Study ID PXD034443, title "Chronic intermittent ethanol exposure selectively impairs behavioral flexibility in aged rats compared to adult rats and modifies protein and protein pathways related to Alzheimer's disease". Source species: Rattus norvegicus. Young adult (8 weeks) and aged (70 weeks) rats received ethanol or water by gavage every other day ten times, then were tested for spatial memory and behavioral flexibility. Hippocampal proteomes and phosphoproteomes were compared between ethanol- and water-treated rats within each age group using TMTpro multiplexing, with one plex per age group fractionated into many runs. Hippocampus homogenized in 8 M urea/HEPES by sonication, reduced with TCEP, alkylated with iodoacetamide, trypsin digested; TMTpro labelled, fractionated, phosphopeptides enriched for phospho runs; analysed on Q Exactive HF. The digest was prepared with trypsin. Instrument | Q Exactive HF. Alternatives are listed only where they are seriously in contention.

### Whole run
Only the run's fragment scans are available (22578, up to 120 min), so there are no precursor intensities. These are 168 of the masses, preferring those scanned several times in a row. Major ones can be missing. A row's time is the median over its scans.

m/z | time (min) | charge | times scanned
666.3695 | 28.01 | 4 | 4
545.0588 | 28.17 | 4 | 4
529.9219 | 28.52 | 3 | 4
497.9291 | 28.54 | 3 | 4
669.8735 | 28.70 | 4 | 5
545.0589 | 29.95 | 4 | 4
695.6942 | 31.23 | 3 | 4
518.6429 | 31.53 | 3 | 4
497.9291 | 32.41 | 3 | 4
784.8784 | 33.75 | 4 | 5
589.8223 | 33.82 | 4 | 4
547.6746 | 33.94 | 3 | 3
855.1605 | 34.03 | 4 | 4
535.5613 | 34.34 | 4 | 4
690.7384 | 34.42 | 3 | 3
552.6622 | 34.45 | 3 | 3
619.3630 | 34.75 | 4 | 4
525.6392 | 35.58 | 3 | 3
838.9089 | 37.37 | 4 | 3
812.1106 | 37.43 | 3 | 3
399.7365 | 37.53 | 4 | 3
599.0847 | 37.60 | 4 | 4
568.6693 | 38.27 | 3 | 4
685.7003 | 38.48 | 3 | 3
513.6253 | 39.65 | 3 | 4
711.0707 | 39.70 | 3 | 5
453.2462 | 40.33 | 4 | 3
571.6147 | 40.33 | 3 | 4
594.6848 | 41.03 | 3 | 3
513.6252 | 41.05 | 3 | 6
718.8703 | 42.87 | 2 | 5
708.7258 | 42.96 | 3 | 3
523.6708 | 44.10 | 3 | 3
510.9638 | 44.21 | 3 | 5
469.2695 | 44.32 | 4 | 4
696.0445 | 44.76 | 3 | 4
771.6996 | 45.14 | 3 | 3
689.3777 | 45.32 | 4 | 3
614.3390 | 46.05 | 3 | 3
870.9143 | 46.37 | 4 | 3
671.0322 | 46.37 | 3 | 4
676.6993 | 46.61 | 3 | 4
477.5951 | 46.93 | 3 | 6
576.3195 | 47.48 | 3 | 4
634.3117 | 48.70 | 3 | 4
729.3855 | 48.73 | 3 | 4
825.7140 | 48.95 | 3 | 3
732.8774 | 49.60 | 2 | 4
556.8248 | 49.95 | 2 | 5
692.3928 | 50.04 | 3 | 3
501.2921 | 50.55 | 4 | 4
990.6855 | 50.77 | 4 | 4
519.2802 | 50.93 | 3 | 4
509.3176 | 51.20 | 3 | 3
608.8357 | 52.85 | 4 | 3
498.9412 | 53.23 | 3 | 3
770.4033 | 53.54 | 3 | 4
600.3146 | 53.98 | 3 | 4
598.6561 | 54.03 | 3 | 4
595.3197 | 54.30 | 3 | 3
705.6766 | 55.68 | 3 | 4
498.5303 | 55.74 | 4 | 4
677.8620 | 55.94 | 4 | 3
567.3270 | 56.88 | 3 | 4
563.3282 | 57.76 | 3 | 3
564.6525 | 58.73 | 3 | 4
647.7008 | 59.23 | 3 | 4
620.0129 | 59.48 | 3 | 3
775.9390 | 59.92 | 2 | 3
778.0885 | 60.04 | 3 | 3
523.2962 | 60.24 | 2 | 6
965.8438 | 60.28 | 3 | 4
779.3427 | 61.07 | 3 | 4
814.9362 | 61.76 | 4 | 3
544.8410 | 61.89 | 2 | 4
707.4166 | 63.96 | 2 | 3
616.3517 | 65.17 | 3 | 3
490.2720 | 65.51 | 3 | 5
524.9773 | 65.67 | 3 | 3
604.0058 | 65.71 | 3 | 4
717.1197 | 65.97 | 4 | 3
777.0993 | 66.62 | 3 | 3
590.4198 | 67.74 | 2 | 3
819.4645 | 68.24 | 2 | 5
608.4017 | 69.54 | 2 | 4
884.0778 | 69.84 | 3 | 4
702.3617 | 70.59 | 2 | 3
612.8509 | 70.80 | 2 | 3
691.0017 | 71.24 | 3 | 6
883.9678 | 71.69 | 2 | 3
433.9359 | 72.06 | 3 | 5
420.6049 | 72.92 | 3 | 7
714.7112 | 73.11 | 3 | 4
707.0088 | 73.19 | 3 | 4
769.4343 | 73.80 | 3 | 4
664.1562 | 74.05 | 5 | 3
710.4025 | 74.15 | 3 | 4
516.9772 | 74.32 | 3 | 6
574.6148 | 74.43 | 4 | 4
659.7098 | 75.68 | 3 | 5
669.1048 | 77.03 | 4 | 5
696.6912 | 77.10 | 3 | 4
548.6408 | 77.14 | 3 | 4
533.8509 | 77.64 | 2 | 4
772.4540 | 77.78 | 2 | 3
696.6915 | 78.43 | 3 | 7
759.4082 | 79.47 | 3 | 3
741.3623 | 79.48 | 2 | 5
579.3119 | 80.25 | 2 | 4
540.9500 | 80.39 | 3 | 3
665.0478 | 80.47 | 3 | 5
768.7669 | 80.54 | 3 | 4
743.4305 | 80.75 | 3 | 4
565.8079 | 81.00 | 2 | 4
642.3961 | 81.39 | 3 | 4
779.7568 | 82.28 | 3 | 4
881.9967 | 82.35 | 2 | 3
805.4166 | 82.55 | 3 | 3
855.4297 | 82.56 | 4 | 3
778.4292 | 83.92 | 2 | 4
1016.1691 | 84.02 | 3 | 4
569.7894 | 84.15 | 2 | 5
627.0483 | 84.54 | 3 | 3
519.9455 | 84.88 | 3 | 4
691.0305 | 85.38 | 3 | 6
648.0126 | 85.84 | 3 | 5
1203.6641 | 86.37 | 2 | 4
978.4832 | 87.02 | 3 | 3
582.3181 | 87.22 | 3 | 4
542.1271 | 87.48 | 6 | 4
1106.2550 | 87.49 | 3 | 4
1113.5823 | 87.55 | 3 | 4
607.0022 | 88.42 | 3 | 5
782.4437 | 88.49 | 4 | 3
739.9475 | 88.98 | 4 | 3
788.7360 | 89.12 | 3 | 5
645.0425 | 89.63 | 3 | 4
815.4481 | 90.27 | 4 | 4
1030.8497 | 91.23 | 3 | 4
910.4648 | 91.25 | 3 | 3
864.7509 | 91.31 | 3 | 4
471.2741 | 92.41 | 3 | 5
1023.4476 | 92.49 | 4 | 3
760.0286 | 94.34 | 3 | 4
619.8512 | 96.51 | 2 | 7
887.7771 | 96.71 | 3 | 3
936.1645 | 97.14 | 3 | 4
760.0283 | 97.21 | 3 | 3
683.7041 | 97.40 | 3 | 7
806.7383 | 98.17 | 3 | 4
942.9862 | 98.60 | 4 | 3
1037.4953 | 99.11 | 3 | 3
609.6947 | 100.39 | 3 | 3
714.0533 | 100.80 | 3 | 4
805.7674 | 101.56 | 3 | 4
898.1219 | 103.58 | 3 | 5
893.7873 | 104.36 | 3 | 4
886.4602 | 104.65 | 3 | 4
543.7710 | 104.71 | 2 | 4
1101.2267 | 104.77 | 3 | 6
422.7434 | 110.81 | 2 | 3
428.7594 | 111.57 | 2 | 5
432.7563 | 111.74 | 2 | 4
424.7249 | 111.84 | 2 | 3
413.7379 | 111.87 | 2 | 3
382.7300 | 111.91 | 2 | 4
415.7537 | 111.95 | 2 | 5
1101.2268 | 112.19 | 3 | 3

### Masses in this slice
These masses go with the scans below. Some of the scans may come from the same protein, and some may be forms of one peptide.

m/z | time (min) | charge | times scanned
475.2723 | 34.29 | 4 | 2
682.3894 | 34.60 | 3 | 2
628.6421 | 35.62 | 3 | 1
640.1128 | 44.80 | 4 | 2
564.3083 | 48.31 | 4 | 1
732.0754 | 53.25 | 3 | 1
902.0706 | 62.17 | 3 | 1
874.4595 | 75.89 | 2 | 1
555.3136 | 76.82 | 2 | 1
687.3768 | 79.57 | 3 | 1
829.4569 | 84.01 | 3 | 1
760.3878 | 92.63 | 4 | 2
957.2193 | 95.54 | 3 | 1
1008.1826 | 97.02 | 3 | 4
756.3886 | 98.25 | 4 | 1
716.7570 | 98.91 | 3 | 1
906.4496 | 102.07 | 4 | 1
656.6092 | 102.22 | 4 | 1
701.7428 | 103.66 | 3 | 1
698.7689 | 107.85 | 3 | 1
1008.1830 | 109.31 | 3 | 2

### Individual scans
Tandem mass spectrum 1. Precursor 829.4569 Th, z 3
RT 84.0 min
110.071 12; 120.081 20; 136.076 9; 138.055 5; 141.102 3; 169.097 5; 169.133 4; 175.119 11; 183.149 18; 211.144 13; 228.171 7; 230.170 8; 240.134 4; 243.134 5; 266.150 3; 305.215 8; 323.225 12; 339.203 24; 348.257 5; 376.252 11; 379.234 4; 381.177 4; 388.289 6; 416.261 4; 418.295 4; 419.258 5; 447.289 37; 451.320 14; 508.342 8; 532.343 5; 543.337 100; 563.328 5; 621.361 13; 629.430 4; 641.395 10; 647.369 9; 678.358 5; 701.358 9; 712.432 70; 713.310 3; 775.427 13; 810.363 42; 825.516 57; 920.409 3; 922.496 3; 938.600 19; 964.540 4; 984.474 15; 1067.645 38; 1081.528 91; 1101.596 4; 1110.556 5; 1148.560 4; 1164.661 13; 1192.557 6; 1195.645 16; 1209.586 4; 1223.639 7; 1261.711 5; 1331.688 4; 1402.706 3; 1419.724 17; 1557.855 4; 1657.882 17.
Candidate: [+304.2071]-AAPPALLEPLQPPADVSQDPR [very strong, 99%]
From: Mediator of RNA polymerase II transcription subunit 25 (Med25, A0A8I6AJG1)
Peak annotations:
1081.528	y10
712.432	b5
825.516	b6
1067.645	b8
447.289	b2
339.203	internal-PLQ
938.600	b7
183.149	internal-PL-CO
1419.724	y13
984.474	y9
621.361	internal-PPALLE
211.144	internal-PL
175.119	y1
376.252	b1
641.395	b4
701.358	y6
305.215	intact tag
1192.557	y11-NH3
169.097	internal-AP
243.134	internal-LE
348.257	a1
381.177	internal-PPAD
1209.586	y11
379.234	internal-PPAL
1402.706	y13-NH3
266.150	internal-APP
141.102	internal-AP-CO

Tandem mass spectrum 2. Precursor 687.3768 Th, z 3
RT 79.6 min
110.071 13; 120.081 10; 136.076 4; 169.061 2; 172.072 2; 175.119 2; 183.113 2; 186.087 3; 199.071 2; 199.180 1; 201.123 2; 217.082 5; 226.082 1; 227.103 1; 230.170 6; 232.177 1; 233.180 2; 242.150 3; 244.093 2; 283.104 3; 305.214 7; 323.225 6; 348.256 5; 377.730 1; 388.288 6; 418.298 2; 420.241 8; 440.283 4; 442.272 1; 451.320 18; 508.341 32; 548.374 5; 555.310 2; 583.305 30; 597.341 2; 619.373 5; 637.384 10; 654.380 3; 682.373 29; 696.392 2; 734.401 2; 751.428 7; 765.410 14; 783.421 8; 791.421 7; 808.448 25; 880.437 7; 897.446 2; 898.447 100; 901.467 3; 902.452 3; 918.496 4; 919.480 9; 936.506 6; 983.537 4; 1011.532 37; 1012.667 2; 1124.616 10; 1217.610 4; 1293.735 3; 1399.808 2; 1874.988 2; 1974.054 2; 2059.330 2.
Candidate: [+304.2071]-DYVTDLLQGNEGK[+304.2071] [very strong, 99%]
From: Thyroid hormone receptor interactor 4 (Trip4, A0ABK0LWZ7)
Peak annotations:
898.447	b5
1011.532	b6
508.341	y2
583.305	b2
682.373	b3
808.448	y5
451.320	y1
765.410	b4-H2O
637.384	y3
1124.616	b7
919.480	y6-NH3
783.421	b4
420.241	b1
791.421	y5-NH3
880.437	b5-H2O
305.214	intact tag
751.428	y4
936.506	y6
619.373	y3-H2O
217.082	internal-TD
918.496	y6-H2O
983.537	a6
136.076	imm. Y
242.150	internal-LQ
186.087	internal-QG
654.380	a3
201.123	internal-VT
734.401	y4-NH3
172.072	internal-GN
199.071	internal-TD-H2O
244.093	internal-NE
183.113	internal-VT-H2O
555.310	a2
226.082	internal-NE-H2O

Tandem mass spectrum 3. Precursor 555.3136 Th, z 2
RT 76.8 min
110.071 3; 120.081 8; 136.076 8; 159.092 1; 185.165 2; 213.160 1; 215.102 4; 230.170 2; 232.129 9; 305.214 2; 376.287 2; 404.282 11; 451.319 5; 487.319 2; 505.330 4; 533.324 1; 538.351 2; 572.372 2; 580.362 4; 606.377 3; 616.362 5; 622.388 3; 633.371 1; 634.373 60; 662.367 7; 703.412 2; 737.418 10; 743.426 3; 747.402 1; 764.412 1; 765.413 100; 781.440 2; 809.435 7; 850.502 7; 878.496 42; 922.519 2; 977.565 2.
Candidate: [+304.2071]-VTEMLVN [very strong, 99%]
From: Protein phosphatase 3 catalytic subunit alpha (Ppp3ca, P63329) (or a close relative)
Peak annotations:
765.413	b4
634.373	b3
878.496	b5
404.282	b1
737.418	a4
232.129	y2
850.502	a5
616.362	b3-H2O
505.330	b2
215.102	y2-NH3
606.377	a3
376.287	a1
185.165	internal-LV-CO
305.214	intact tag
977.565	b6
487.319	b2-H2O
213.160	internal-LV
747.402	b4-H2O

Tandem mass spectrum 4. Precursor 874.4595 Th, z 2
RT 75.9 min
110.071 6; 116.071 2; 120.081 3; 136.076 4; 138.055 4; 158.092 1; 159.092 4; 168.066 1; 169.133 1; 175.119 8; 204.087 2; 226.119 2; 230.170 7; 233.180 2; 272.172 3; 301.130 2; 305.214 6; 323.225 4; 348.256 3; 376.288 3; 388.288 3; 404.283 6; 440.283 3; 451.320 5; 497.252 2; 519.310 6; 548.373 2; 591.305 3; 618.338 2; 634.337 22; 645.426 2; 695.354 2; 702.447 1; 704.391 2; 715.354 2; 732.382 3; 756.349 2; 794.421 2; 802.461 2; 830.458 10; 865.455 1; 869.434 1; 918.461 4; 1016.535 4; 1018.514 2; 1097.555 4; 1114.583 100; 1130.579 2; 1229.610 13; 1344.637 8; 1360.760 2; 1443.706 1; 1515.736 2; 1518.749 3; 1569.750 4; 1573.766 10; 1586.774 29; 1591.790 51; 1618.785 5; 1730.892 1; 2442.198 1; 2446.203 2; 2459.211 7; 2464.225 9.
Candidate: [+304.2071]-VDDPVWNMQIAR [very strong, 99%]
From: CST complex subunit STN1 (Stn1, Q6AYD2)
Peak annotations:
1114.583	y9
634.337	b3
1229.610	y10
830.458	b5
175.119	y1
1344.637	y11
305.214	intact tag
519.310	b2
404.283	b1
1016.535	b6
159.092	imm. W
1097.555	y9-NH3
918.461	y7
376.288	a1
732.382	y6
1130.579	b7
715.354	y6-NH3
756.349	internal-PVWNMQ
301.130	internal-WN
618.338	y5
497.252	internal-PVWN
802.461	a5
865.455	precursor-H2O²⁺
158.092	y1-NH3

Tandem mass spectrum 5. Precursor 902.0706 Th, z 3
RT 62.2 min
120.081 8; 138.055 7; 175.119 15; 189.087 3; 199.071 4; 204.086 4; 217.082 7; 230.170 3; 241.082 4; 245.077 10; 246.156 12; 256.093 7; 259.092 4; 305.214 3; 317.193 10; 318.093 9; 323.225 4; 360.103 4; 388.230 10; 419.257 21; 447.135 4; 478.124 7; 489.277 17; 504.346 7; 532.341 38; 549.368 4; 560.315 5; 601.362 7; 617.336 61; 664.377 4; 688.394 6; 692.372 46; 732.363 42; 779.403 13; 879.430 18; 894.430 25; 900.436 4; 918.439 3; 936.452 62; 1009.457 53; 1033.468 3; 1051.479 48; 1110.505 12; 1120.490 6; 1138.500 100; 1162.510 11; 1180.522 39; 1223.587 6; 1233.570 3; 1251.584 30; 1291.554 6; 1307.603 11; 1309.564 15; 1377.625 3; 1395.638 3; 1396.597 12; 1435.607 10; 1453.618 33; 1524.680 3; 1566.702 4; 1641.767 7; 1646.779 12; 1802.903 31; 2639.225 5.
Candidate: [+304.2071]-NIC[+57.0215]SDDELGSEEDGFDGATAAAR [very strong, 99%]
From: Protein phosphatase 3 catalytic subunit alpha (Ppp3ca, P63329)
Peak annotations:
1138.500	b7
936.452	y10
617.336	y7
1009.457	b6
1051.479	y11
692.372	b3
732.363	y8
1180.522	y12
532.341	b2
1453.618	y15
1251.584	b8
894.430	b5
419.257	b1
879.430	y9
489.277	y5
1309.564	y13
175.119	y1
779.403	b4
1110.505	a7
1396.597	y14
246.156	y2
1162.510	y12-H2O
317.193	y3
245.077	internal-DE
388.230	y4
1435.607	y15-H2O
318.093	internal-SDD
120.081	imm. F
478.124	internal-C[+57.0215]SDD
217.082	internal-SE
504.346	a2
1120.490	b7-H2O
1223.587	a8
560.315	y6
1566.702	y16
199.071	internal-SE-H2O
241.082	internal-EE-H2O
259.092	internal-EE
664.377	a3
360.103	internal-DDE
447.135	internal-SDDE
1395.638	b10
1233.570	b8-H2O
1524.680	b11
918.439	y10-H2O
1377.625	b10-H2O
189.087	internal-SE-CO
305.214	intact tag
1033.468	y11-H2O

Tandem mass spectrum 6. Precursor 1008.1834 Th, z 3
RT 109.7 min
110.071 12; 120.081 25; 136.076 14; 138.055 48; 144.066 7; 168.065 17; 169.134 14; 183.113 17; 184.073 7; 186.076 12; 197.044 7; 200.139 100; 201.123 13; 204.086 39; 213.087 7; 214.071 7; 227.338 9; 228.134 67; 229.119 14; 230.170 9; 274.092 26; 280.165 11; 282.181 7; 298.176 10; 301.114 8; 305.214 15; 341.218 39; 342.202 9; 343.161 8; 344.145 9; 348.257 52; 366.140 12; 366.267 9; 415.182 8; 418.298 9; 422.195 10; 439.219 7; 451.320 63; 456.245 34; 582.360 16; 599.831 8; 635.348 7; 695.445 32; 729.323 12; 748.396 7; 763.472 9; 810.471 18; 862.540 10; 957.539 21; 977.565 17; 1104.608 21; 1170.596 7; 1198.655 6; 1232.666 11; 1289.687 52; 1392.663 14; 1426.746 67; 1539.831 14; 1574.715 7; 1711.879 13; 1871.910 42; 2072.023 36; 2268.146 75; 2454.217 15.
Candidate: NLLDIDAPVTVC[+57.0215]GDIHGQFFDLMK[+304.2071] [very strong, 99%]
From: Protein phosphatase 3 catalytic subunit alpha (Ppp3ca, P63329)
Peak annotations:
200.139	a2
2268.146	y17
1426.746	y9
228.134	b2
451.320	y1
1289.687	y8
1871.910	y13
341.218	b3
2072.023	y15
456.245	b4
695.445	y3
120.081	imm. F
1104.608	y6
957.539	y5
810.471	y4
183.113	internal-VT-H2O
582.360	y2
2454.217	y19
305.214	intact tag
229.119	internal-LD
1539.831	y10
201.123	internal-VT
1711.879	y12
110.071	imm. H
280.165	internal-PVT-H2O
1232.666	y7
298.176	internal-PVT
344.145	internal-DID
342.202	internal-LLD
415.182	internal-DIDA
439.219	b4-NH3

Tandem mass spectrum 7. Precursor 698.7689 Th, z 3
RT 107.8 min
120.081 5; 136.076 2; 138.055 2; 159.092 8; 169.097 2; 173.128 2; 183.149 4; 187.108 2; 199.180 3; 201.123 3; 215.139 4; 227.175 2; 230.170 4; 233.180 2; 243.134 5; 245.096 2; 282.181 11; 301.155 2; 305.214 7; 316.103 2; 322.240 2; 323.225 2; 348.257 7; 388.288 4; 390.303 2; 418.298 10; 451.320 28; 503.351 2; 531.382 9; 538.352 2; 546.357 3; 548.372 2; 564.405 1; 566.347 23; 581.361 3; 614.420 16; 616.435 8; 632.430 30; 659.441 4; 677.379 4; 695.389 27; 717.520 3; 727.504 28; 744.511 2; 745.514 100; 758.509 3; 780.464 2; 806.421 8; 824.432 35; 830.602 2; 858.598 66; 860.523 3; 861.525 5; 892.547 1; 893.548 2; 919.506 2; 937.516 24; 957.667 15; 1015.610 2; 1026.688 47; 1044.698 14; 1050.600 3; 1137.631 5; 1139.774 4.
Candidate: [+304.2071]-LITLIVSIIEEDK[+304.2071] [very strong, 99%]
From: Protein unc-13 homolog A (Unc13a, Q62768) (or a close relative)
Peak annotations:
745.514	b4
858.598	b5
1026.688	b7-H2O
824.432	y4
632.430	b3
451.320	y1
727.504	b4-H2O
695.389	y3
937.516	y5
566.347	y2
614.420	b3-H2O
957.667	b6
1044.698	b7
418.298	b1
531.382	b2
806.421	y4-H2O
305.214	intact tag
1137.631	y7
243.134	internal-IE
677.379	y3-H2O
1139.774	b8-H2O
215.139	internal-IT
717.520	a4
1050.600	y6
199.180	internal-LI-CO
201.123	internal-SI
173.128	internal-SI-CO
187.108	internal-VS
919.506	y5-H2O
227.175	internal-LI
830.602	a5
390.303	a1
169.097	internal-VS-H2O

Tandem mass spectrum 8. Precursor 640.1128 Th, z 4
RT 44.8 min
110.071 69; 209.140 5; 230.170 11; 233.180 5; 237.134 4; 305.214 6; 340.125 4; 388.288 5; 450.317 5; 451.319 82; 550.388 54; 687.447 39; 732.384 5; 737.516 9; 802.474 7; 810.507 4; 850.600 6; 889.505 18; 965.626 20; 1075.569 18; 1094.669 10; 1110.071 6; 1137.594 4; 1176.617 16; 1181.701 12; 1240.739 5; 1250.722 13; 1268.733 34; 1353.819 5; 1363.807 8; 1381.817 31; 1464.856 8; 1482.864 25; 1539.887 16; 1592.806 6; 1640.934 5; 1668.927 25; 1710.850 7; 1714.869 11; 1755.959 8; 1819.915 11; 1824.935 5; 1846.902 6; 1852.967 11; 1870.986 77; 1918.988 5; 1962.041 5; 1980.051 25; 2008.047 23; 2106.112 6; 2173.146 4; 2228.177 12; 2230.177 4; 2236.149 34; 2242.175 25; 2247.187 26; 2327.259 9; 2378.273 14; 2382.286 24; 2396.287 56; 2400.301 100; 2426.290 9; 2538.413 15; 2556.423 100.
Candidate: [+304.2071]-K[+304.2071]IDESSLTGESDHVK[+304.2071] [very strong, 99%]
From: Plasma membrane calcium-transporting ATPase 1 (Atp2b1, P11505) (or a close relative)
Peak annotations:
451.319	y1
1870.986	b12
110.071	imm. H
550.388	y2
687.447	y3
1268.733	b6
1381.817	b7
1482.864	b8
1668.927	b10
1980.051	a13
2008.047	b13
965.626	b3
889.505	y5
1075.569	y7
1176.617	y8
1539.887	b9
1250.722	b6-H2O
1181.701	b5
1852.967	b12-H2O
1094.669	b4
737.516	b1
1464.856	b8-H2O
1755.959	b11
1363.807	b7-H2O
802.474	y4
305.214	intact tag
850.600	b2
1592.806	y12
1640.934	a10
1240.739	a6
1353.819	a7
209.140	internal-HV-CO
732.384	y11²⁺
237.134	internal-HV
340.125	internal-SDH

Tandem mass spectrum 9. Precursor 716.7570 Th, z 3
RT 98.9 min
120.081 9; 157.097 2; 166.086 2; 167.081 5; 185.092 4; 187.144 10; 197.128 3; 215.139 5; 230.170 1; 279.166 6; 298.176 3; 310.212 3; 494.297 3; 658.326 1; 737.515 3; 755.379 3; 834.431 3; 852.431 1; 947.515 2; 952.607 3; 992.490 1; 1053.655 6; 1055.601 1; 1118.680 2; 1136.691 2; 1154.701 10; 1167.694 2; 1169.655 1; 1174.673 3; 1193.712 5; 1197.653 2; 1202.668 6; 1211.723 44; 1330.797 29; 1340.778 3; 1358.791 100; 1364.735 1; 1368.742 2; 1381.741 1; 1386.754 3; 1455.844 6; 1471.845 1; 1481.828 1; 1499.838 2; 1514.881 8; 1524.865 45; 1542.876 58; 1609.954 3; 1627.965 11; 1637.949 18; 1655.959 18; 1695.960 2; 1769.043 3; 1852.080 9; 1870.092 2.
Candidate: [+304.2071]-K[+304.2071]SQTTGFPSLITIF [very strong, 99%]
From: Protein phosphatase 3 catalytic subunit alpha (Ppp3ca, P63329) (or a close relative)
Peak annotations:
1358.791	b7
1542.876	b9
1524.865	b9-H2O
1211.723	b6
1330.797	a7
1637.949	b10-H2O
1655.959	b10
1627.965	a10
187.144	internal-IT-CO
1154.701	b5
120.081	imm. F
1852.080	b12-H2O
1514.881	a9
1455.844	b8
1053.655	b4
1193.712	b6-H2O
215.139	internal-IT
167.081	internal-PS-H2O
185.092	internal-PS
952.607	b3
197.128	internal-IT-H2O
298.176	internal-PSL
1769.043	b11
737.515	b1
1340.778	b7-H2O
1136.691	b5-H2O
1870.092	b12
157.097	internal-PS-CO
166.086	y1

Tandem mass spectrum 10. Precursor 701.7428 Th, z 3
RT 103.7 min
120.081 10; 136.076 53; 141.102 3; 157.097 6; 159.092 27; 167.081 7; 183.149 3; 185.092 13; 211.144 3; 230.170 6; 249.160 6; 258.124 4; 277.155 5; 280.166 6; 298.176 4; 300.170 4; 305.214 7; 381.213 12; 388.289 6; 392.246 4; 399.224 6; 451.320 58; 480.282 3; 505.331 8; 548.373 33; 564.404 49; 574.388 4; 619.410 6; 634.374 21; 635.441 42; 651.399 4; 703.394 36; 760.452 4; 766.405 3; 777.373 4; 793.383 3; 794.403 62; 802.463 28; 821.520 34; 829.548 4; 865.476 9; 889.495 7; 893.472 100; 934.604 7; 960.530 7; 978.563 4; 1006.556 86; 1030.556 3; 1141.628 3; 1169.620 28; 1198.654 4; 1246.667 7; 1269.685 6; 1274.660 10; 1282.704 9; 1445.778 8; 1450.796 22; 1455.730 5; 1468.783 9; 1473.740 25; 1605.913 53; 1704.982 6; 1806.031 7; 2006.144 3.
Candidate: [+304.2071]-SIEC[+57.0215]VLYLWALK[+304.2071] [very strong, 99%]
From: Protein phosphatase 3 catalytic subunit alpha (Ppp3ca, P63329)
Peak annotations:
893.472	b5
1006.556	b6
794.403	b4
451.320	y1
136.076	imm. Y
564.404	y2
635.441	y3
821.520	y4
1169.620	b7
159.092	imm. W
634.374	b3
1282.704	b8
1468.783	b9
865.476	a5
505.331	b2
305.214	intact tag
934.604	y5
249.160	internal-LY-CO
277.155	internal-LY
392.246	b1
258.124	internal-WA
300.170	internal-LW
978.563	a6
1141.628	a7
766.405	a4

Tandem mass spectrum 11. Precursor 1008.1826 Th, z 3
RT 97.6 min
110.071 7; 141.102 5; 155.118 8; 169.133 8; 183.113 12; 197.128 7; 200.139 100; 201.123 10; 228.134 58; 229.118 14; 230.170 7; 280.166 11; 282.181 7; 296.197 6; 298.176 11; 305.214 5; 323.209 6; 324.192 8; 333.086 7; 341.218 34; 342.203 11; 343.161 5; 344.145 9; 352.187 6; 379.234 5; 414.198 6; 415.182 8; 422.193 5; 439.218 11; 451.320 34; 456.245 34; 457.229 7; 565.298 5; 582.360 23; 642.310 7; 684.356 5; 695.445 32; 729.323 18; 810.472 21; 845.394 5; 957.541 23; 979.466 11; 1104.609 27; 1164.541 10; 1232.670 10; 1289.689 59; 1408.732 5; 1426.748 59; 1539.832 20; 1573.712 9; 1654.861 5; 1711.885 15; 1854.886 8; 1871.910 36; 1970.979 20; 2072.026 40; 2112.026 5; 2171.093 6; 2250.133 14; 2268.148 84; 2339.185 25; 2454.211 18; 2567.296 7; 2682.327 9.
Same precursor as scan 6, but 12 min earlier. Shared peaks include scan 6's y8, y9, y10, y12, y13, y15, y17 and y19.
Candidate: NLLDIDAPVTVC[+57.0215]GDIHGQFFDLMK[+304.2071] [very strong, 99%]
From: Protein phosphatase 3 catalytic subunit alpha (Ppp3ca, P63329)
Peak annotations:
200.139	a2
2268.148	y17
1426.748	y9
1289.689	y8
228.134	b2
2072.026	y15
1871.910	y13
451.320	y1
341.218	b3
456.245	b4
695.445	y3
1104.609	y6
2339.185	y18
582.360	y2
957.541	y5
810.472	y4
1970.979	y14
1539.832	y10
2454.211	y19
1711.885	y12
229.118	internal-LD
2250.133	y17-H2O
183.113	internal-VT-H2O
439.218	b4-NH3
298.176	internal-PVT
342.203	internal-LLD
280.166	internal-PVT-H2O
201.123	internal-VT
1232.670	y7
344.145	internal-DID
2682.327	y21
169.133	internal-PV-CO
1854.886	y13-NH3
324.192	b3-NH3
415.182	internal-DIDA
197.128	internal-PV
110.071	imm. H
333.086	internal-C[+57.0215]GD
457.229	internal-LDID
2567.296	y20
2171.093	y16
323.209	b3-H2O
684.356	b6
305.214	intact tag
1408.732	y9-H2O
1654.861	y11

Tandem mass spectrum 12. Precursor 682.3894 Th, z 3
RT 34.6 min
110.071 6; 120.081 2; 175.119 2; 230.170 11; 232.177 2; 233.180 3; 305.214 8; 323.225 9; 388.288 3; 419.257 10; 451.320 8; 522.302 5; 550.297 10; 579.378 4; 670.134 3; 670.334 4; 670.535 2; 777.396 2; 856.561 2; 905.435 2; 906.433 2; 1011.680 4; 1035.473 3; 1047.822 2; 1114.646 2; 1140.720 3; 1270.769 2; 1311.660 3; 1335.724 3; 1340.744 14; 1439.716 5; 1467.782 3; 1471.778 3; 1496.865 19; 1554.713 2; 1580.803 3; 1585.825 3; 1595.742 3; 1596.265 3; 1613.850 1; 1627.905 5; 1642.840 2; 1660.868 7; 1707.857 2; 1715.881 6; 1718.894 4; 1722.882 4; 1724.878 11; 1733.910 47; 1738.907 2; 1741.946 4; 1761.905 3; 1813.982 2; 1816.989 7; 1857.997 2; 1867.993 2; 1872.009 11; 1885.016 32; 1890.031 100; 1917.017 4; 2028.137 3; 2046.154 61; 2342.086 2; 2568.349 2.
Candidate: [+304.2071]-NMPEEEK[+304.2071]QK[+304.2071] [strong, 90%]
From: Tetratricopeptide repeat protein 1 (Ttc1, F7ER79)
Peak annotations:
419.257	b1
550.297	b2
451.320	y1
305.214	intact tag
522.302	a2
579.378	y2
1011.680	y3
1140.720	y4
905.435	b5

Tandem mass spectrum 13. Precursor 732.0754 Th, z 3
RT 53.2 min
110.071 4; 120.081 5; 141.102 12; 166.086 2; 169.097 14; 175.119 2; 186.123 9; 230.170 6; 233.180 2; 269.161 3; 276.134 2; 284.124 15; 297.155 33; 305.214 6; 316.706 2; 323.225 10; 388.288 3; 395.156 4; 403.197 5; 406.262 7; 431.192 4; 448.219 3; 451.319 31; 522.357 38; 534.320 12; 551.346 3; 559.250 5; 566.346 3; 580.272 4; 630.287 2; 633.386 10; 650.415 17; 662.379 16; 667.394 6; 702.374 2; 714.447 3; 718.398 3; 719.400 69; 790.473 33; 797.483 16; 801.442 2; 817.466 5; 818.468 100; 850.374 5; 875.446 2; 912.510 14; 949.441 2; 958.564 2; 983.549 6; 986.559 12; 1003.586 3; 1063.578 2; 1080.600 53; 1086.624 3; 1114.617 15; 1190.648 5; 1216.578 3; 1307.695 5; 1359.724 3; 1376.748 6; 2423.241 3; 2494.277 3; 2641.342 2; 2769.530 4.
Candidate: [+304.2071]-TQQGVPAQPADFQAK[+304.2071] [very strong, 99%]
From: Receptor-type tyrosine-protein phosphatase F (Ptprf, Q64604)
Peak annotations:
818.468	b5
719.400	b4
1080.600	y7
522.357	y2
790.473	a5
297.155	internal-PAQ
451.319	y1
650.415	y3
797.483	y4
662.379	b3
284.124	internal-PAD
1114.617	b8
169.097	internal-PA
912.510	y5
534.320	b2
986.559	b7
141.102	internal-PA-CO
633.386	y3-NH3
406.262	b1
983.549	y6
305.214	intact tag
1376.748	y10
559.250	internal-PADFQ
120.081	imm. F
1190.648	y8-H2O
580.272	internal-PAQPAD
431.192	internal-PADF
1086.624	a8
1359.724	y10-NH3
1063.578	y7-NH3
702.374	b4-NH3
630.287	internal-PADFQA
276.134	internal-FQ
801.442	b5-NH3
958.564	a7

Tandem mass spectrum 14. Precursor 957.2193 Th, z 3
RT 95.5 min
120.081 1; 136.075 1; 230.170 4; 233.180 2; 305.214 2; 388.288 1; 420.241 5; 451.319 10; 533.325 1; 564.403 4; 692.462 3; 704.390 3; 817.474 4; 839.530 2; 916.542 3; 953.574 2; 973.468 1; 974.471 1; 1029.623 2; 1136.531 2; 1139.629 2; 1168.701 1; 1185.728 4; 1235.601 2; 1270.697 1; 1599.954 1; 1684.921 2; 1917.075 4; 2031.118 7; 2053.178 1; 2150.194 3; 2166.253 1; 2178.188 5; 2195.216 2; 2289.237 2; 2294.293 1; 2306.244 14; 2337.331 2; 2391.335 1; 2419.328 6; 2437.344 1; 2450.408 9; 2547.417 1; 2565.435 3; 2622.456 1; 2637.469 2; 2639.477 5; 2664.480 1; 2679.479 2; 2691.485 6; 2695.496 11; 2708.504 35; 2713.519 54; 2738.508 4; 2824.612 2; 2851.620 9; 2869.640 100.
Candidate: [+304.2071]-DLGNLVLRPFGLSTENFQIK[+304.2071] [very strong, 99%]
From: Tetratricopeptide repeat protein 1 (Ttc1, F7ER79)
Peak annotations:
2869.640	precursor
2306.244	b18
451.319	y1
2450.408	y19
2031.118	b16
2419.328	b19
420.241	b1
2178.188	b17
564.403	y2
1917.075	b15
817.474	b5
1185.728	b8
916.542	b6
704.390	b4
2150.194	a17
692.462	y3
2337.331	y18
305.214	intact tag
1684.921	y12
2289.237	b18-NH3
953.574	y5
1029.623	b7
839.530	y4
533.325	b2
120.081	imm. F
1168.701	b8-NH3
1599.954	b12
2391.335	a19
1270.697	y8
2053.178	y15
2166.253	y16

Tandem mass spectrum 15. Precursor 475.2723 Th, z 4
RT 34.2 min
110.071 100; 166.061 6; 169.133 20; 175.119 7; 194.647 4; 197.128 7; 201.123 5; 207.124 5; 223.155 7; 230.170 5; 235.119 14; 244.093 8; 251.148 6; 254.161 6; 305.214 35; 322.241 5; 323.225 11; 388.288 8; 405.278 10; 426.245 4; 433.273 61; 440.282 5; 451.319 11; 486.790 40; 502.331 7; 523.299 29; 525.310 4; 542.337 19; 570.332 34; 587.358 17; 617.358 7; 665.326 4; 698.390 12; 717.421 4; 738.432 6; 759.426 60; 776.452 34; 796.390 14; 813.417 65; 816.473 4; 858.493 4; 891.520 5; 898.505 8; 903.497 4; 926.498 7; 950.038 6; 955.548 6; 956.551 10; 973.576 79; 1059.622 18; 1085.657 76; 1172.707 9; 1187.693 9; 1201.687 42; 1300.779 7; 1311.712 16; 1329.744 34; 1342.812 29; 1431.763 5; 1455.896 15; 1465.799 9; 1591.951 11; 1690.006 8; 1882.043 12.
Candidate: [+304.2071]-QHQDIPVPRPPGPR [very strong, 99%]
From: Protein sel-1 homolog 1 (Sel1l, Q80Z70)
Peak annotations:
110.071	imm. H
1085.657	y10
813.417	b4
433.273	b1
759.426	y7-NH3
486.790	y9²⁺
305.214	intact tag
776.452	y7
570.332	b2
523.299	y5
169.133	internal-PV-CO
542.337	a2
1311.712	y12-NH3
796.390	b4-NH3
698.390	b3
405.278	a1
1465.799	y13
244.093	internal-QD
898.505	a5
926.498	b5
175.119	y1
197.128	internal-PV
955.548	y9-NH3
254.161	y2-H2O
858.493	y8-NH3
426.245	y4

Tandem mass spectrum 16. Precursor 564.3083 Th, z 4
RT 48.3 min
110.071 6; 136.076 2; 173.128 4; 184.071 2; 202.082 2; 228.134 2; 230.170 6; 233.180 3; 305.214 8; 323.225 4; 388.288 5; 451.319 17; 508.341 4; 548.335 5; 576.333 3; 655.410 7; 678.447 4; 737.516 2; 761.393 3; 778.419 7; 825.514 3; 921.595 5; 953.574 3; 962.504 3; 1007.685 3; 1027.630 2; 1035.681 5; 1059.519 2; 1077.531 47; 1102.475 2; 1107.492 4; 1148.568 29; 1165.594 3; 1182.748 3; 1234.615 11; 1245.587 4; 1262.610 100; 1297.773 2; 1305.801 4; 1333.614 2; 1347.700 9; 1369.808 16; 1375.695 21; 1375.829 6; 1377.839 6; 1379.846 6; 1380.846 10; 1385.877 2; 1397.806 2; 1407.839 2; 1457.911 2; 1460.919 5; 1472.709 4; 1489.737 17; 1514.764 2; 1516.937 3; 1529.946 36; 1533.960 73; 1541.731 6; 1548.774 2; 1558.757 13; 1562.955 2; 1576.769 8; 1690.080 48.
Candidate: [+304.2071]-RDAMPSDANLNSINK[+304.2071] [very strong, 99%]
From: Protein phosphatase 3 catalytic subunit alpha (Ppp3ca, P63329)
Peak annotations:
1262.610	b9
1077.531	b7
1148.568	b8
1375.695	b10
451.319	y1
1489.737	b11
1558.757	b12-H2O
1234.615	a9
1347.700	a10
1576.769	b12
305.214	intact tag
778.419	b4
548.335	y2-NH3
678.447	y3
1245.587	b9-NH3
1472.709	b11-NH3
761.393	b4-NH3
962.504	b6
1548.774	a12
202.082	internal-NS
184.071	internal-NS-H2O
228.134	internal-NL
1059.519	b7-H2O

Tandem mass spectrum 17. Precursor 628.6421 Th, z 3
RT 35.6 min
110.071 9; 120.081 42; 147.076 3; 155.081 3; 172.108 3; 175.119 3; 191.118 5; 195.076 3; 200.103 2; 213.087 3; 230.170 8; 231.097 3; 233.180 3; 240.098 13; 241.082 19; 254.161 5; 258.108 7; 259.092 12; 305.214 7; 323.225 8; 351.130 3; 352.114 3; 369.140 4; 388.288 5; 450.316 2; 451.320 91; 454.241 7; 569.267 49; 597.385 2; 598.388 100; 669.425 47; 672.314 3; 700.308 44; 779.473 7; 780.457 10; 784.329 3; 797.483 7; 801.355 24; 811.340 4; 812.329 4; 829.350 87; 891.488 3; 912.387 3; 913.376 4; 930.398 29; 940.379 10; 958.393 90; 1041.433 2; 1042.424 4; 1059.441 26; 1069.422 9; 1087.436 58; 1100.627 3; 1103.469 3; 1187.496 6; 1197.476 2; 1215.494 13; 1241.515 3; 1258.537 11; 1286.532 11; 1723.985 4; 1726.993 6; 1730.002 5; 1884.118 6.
Candidate: RPAEDMEEEQAFK[+304.2071] [very strong, 99%]
From: Heterogeneous nuclear ribonucleoprotein K (Hnrnpk, P61980)
Peak annotations:
598.388	y2
451.320	y1
958.393	b8
829.350	b7
1087.436	b9
569.267	b5
669.425	y3
700.308	b6
120.081	imm. F
930.398	a8
1059.441	a9
801.355	a7
241.082	internal-EE-H2O
1215.494	b10
240.098	internal-EQ-H2O
259.092	internal-EE
1286.532	b11
1258.537	a11
780.457	y4-NH3
940.379	b8-H2O
1069.422	b9-H2O
305.214	intact tag
454.241	b4
779.473	y4-H2O
797.483	y4
258.108	internal-EQ
1187.496	a10
254.161	b2
811.340	b7-H2O
812.329	b7-NH3
231.097	internal-EE-CO
672.314	a6
172.108	internal-QA-CO
1197.476	b10-H2O
200.103	internal-QA

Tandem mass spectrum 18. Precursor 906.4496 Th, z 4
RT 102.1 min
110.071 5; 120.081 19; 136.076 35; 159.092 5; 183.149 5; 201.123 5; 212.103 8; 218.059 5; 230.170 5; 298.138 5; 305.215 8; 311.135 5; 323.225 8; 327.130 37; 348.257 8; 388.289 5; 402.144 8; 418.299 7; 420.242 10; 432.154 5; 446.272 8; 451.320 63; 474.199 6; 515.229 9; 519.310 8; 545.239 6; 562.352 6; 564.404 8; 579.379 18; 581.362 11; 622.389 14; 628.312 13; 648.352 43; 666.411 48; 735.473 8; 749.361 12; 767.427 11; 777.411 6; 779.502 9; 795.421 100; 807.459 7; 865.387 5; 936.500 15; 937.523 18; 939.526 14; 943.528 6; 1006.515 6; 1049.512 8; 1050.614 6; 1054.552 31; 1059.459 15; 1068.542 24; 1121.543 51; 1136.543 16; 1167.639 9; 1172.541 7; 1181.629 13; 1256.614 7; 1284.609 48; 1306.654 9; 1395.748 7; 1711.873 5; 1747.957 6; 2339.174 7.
Candidate: [+304.2071]-DVEFPNDYPSGC[+57.0215]LLGC[+57.0215]VDLIDC[+57.0215]LSQK[+304.2071] [very strong, 99%]
From: Thyroid hormone receptor interactor 4 (Trip4, A0ABK0LWZ7)
Peak annotations:
795.421	b4
451.320	y1
1121.543	b7
1284.609	b8
666.411	y3
648.352	b3
327.130	internal-PND
136.076	imm. Y
1054.552	y6
120.081	imm. F
579.379	y2
939.526	y5
628.312	internal-PSGC[+57.0215]LL
767.427	a4
420.242	b1
515.229	internal-PSGC[+57.0215]L
1167.639	y7
779.502	y4
305.215	intact tag
402.144	internal-PSGC[+57.0215]
212.103	internal-PN
519.310	b2
2339.174	y18
1395.748	y9
1256.614	a8
562.352	y2-NH3
474.199	internal-FPND
777.411	b4-H2O
1006.515	b6
1711.873	y12
218.059	internal-GC[+57.0215]
432.154	internal-GC[+57.0215]VD
201.123	internal-LS

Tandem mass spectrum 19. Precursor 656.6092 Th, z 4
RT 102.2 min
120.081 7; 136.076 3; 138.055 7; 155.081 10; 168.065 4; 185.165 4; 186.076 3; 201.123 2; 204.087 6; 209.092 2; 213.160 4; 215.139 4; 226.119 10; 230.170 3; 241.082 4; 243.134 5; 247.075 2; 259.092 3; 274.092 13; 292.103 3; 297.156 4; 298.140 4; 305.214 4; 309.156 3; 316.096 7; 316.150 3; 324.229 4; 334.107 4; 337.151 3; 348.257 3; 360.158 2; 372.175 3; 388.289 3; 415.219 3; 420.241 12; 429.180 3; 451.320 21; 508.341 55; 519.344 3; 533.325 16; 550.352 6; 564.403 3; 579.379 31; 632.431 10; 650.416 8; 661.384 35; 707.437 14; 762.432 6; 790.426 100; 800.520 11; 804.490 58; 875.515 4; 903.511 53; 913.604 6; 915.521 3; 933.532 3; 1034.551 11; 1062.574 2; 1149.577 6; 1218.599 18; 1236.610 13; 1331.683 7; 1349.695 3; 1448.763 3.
Candidate: [+304.2071]-DLQEIMDSLVLEEPGAAGK[+304.2071] [very strong, 99%]
From: Pleckstrin homology-like domain, family B, member 1 (Phldb1, A0ABK0LXJ5)
Peak annotations:
790.426	b4
804.490	y6
508.341	y2
903.511	b5
661.384	b3
579.379	y3
451.320	y1
1218.599	b8-H2O
533.325	b2
707.437	y5
1236.610	b8
420.241	b1
1034.551	b6
226.119	internal-PGA
155.081	internal-PG
650.416	y4
316.096	internal-MDS-H2O
1331.683	b9-H2O
1149.577	b7
762.432	a4
243.134	internal-EI
241.082	internal-EE-H2O
305.214	intact tag
297.156	internal-PGAA
334.107	internal-MDS
213.160	internal-LV
185.165	internal-LV-CO
875.515	a5
298.140	internal-DSL-H2O
215.139	internal-EI-CO
1349.695	b9
1448.763	b10
259.092	internal-EE
933.532	y7
415.219	internal-DSLV
372.175	internal-LEE
316.150	internal-DSL
915.521	y7-H2O
1062.574	y8
201.123	internal-SL
360.158	internal-IMD
247.075	internal-MD

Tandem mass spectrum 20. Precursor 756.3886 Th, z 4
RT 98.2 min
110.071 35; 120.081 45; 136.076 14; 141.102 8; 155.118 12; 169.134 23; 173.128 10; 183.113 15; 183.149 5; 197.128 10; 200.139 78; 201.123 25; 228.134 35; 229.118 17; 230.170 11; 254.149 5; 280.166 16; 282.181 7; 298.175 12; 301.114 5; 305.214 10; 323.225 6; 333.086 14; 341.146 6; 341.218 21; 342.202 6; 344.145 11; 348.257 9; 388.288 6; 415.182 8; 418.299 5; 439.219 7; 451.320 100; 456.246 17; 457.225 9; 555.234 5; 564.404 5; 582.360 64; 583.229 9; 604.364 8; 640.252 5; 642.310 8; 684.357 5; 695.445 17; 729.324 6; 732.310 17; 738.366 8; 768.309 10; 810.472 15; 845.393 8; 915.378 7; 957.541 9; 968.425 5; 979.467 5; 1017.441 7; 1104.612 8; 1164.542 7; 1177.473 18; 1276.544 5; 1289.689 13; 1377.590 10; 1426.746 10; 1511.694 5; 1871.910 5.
The same neutral mass as scan 11, at another charge. Recurring here: that scan's y2, y3, y4, y5, y6, y8, y9 and y13.
Candidate: NLLDIDAPVTVC[+57.0215]GDIHGQFFDLMK[+304.2071] [very strong, 99%]
From: Protein phosphatase 3 catalytic subunit alpha (Ppp3ca, P63329)
Peak annotations:
451.320	y1
200.139	a2
582.360	y2
120.081	imm. F
228.134	b2
110.071	imm. H
201.123	internal-VT
169.134	internal-PV-CO
341.218	b3
229.118	internal-LD
695.445	y3
456.246	b4
280.166	internal-PVT-H2O
183.113	internal-VT-H2O
810.472	y4
333.086	internal-C[+57.0215]GD
1289.689	y8
298.175	internal-PVT
344.145	internal-DID
305.214	intact tag
1426.746	y9
197.128	internal-PV
173.128	internal-VT-CO
957.541	y5
1104.612	y6
415.182	internal-DIDA
738.366	b7-NH3
439.219	b4-NH3
1164.542	b21²⁺
342.202	internal-LLD
684.357	b6
1871.910	y13

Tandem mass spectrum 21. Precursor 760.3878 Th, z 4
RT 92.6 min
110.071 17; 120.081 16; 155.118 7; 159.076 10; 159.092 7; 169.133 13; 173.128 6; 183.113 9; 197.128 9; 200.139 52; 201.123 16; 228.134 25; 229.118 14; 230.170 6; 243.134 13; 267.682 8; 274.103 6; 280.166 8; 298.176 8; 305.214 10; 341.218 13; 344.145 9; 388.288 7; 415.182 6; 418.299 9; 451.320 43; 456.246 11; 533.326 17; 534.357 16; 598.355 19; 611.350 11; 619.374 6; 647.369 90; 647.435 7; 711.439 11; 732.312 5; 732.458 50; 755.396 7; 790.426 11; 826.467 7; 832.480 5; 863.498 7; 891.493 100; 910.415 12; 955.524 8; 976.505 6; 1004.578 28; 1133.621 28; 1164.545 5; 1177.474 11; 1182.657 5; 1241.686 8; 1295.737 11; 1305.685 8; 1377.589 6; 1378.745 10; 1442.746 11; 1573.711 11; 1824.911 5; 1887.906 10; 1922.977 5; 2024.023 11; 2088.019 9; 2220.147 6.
Relative to scan 6, this peptide measures about 15.99 Da heavier. Shared peaks include scan 6's b2, b3, b4 and y1. Shifted by that mass: scan 6's y2 to 598.355, y3 to 711.439, y4 to 826.467, y8 to 1305.685, y9 to 1442.746.
Candidate: NLLDIDAPVTVC[+57.0215]GDIHGQFFDLM[+15.9949]K[+304.2071] [very strong, 99%]
From: Protein phosphatase 3 catalytic subunit alpha (Ppp3ca, P63329)
Peak annotations:
200.139	a2
451.320	y1
1133.621	b11-H2O
228.134	b2
598.355	y2
110.071	imm. H
534.357	y2-CH4SO
120.081	imm. F
341.218	b3
711.439	y3
2024.023	y15-CH4SO
456.246	b4
1442.746	y9
1887.906	y13
1378.745	y9-CH4SO
305.214	intact tag
344.145	internal-DID
2088.019	y15
1241.686	y8-CH4SO
955.524	y5-H2O
280.166	internal-PVT-H2O
1305.685	y8
298.176	internal-PVT
826.467	y4
755.396	b7
2220.147	y17-CH4SO
415.182	internal-DIDA
1922.977	y14-CH4SO
1164.545	b21²⁺

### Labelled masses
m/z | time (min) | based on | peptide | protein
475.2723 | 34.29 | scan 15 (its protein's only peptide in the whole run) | [+304.2071]-QHQDIPVPRPPGPR | Sel1l (rests on one peptide)
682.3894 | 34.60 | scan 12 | [+304.2071]-NMPEEEK[+304.2071]QK[+304.2071] | Ttc1
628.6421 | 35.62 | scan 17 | RPAEDMEEEQAFK[+304.2071] | Hnrnpk
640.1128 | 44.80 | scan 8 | [+304.2071]-K[+304.2071]IDESSLTGESDHVK[+304.2071] | Atp2b1 (or a close relative)
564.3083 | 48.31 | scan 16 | [+304.2071]-RDAMPSDANLNSINK[+304.2071] | Ppp3ca
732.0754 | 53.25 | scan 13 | [+304.2071]-TQQGVPAQPADFQAK[+304.2071] | Ptprf
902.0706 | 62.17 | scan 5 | [+304.2071]-NIC[+57.0215]SDDELGSEEDGFDGATAAAR | Ppp3ca
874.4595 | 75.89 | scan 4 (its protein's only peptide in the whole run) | [+304.2071]-VDDPVWNMQIAR | Stn1 (rests on one peptide)
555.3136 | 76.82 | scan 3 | [+304.2071]-VTEMLVN | Ppp3ca (or a close relative)
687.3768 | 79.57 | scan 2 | [+304.2071]-DYVTDLLQGNEGK[+304.2071] | Trip4
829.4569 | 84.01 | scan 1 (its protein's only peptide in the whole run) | [+304.2071]-AAPPALLEPLQPPADVSQDPR | Med25 (rests on one peptide)
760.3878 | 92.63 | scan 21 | NLLDIDAPVTVC[+57.0215]GDIHGQFFDLM[+15.9949]K[+304.2071] | Ppp3ca
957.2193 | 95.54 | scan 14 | [+304.2071]-DLGNLVLRPFGLSTENFQIK[+304.2071] | Ttc1
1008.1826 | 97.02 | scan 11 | NLLDIDAPVTVC[+57.0215]GDIHGQFFDLMK[+304.2071] | Ppp3ca
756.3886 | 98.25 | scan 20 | NLLDIDAPVTVC[+57.0215]GDIHGQFFDLMK[+304.2071] | Ppp3ca
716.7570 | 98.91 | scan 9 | [+304.2071]-K[+304.2071]SQTTGFPSLITIF | Ppp3ca (or a close relative)
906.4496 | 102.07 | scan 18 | [+304.2071]-DVEFPNDYPSGC[+57.0215]LLGC[+57.0215]VDLIDC[+57.0215]LSQK[+304.2071] | Trip4
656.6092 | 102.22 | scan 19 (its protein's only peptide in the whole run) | [+304.2071]-DLQEIMDSLVLEEPGAAGK[+304.2071] | Phldb1 (rests on one peptide)
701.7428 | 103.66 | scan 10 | [+304.2071]-SIEC[+57.0215]VLYLWALK[+304.2071] | Ppp3ca
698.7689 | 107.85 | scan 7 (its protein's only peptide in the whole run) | [+304.2071]-LITLIVSIIEEDK[+304.2071] | Unc13a (or a close relative) (rests on one peptide)
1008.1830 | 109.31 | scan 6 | NLLDIDAPVTVC[+57.0215]GDIHGQFFDLMK[+304.2071] | Ppp3ca

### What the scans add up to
- Scans 2 and 18: 2 peptides of Thyroid hormone receptor interactor 4 (Trip4, A0ABK0LWZ7). These scans cover residues 202-214 and 650-675 of its 736 residues.
- Scans 3, 5, 6, 9, 10, 11, 16, 20 and 21: 6 peptides of Protein phosphatase 3 catalytic subunit alpha (Ppp3ca, P63329). These scans cover residues 77-100, 126-137, 293-306, 361-367, 370-392 and 487-501 of its 521 residues. 2 of the peptides could also come from a close relative.
- Scans 12 and 14: 2 peptides of Tetratricopeptide repeat protein 1 (Ttc1, F7ER79). These scans cover residues 103-111 and 253-272 of its 292 residues.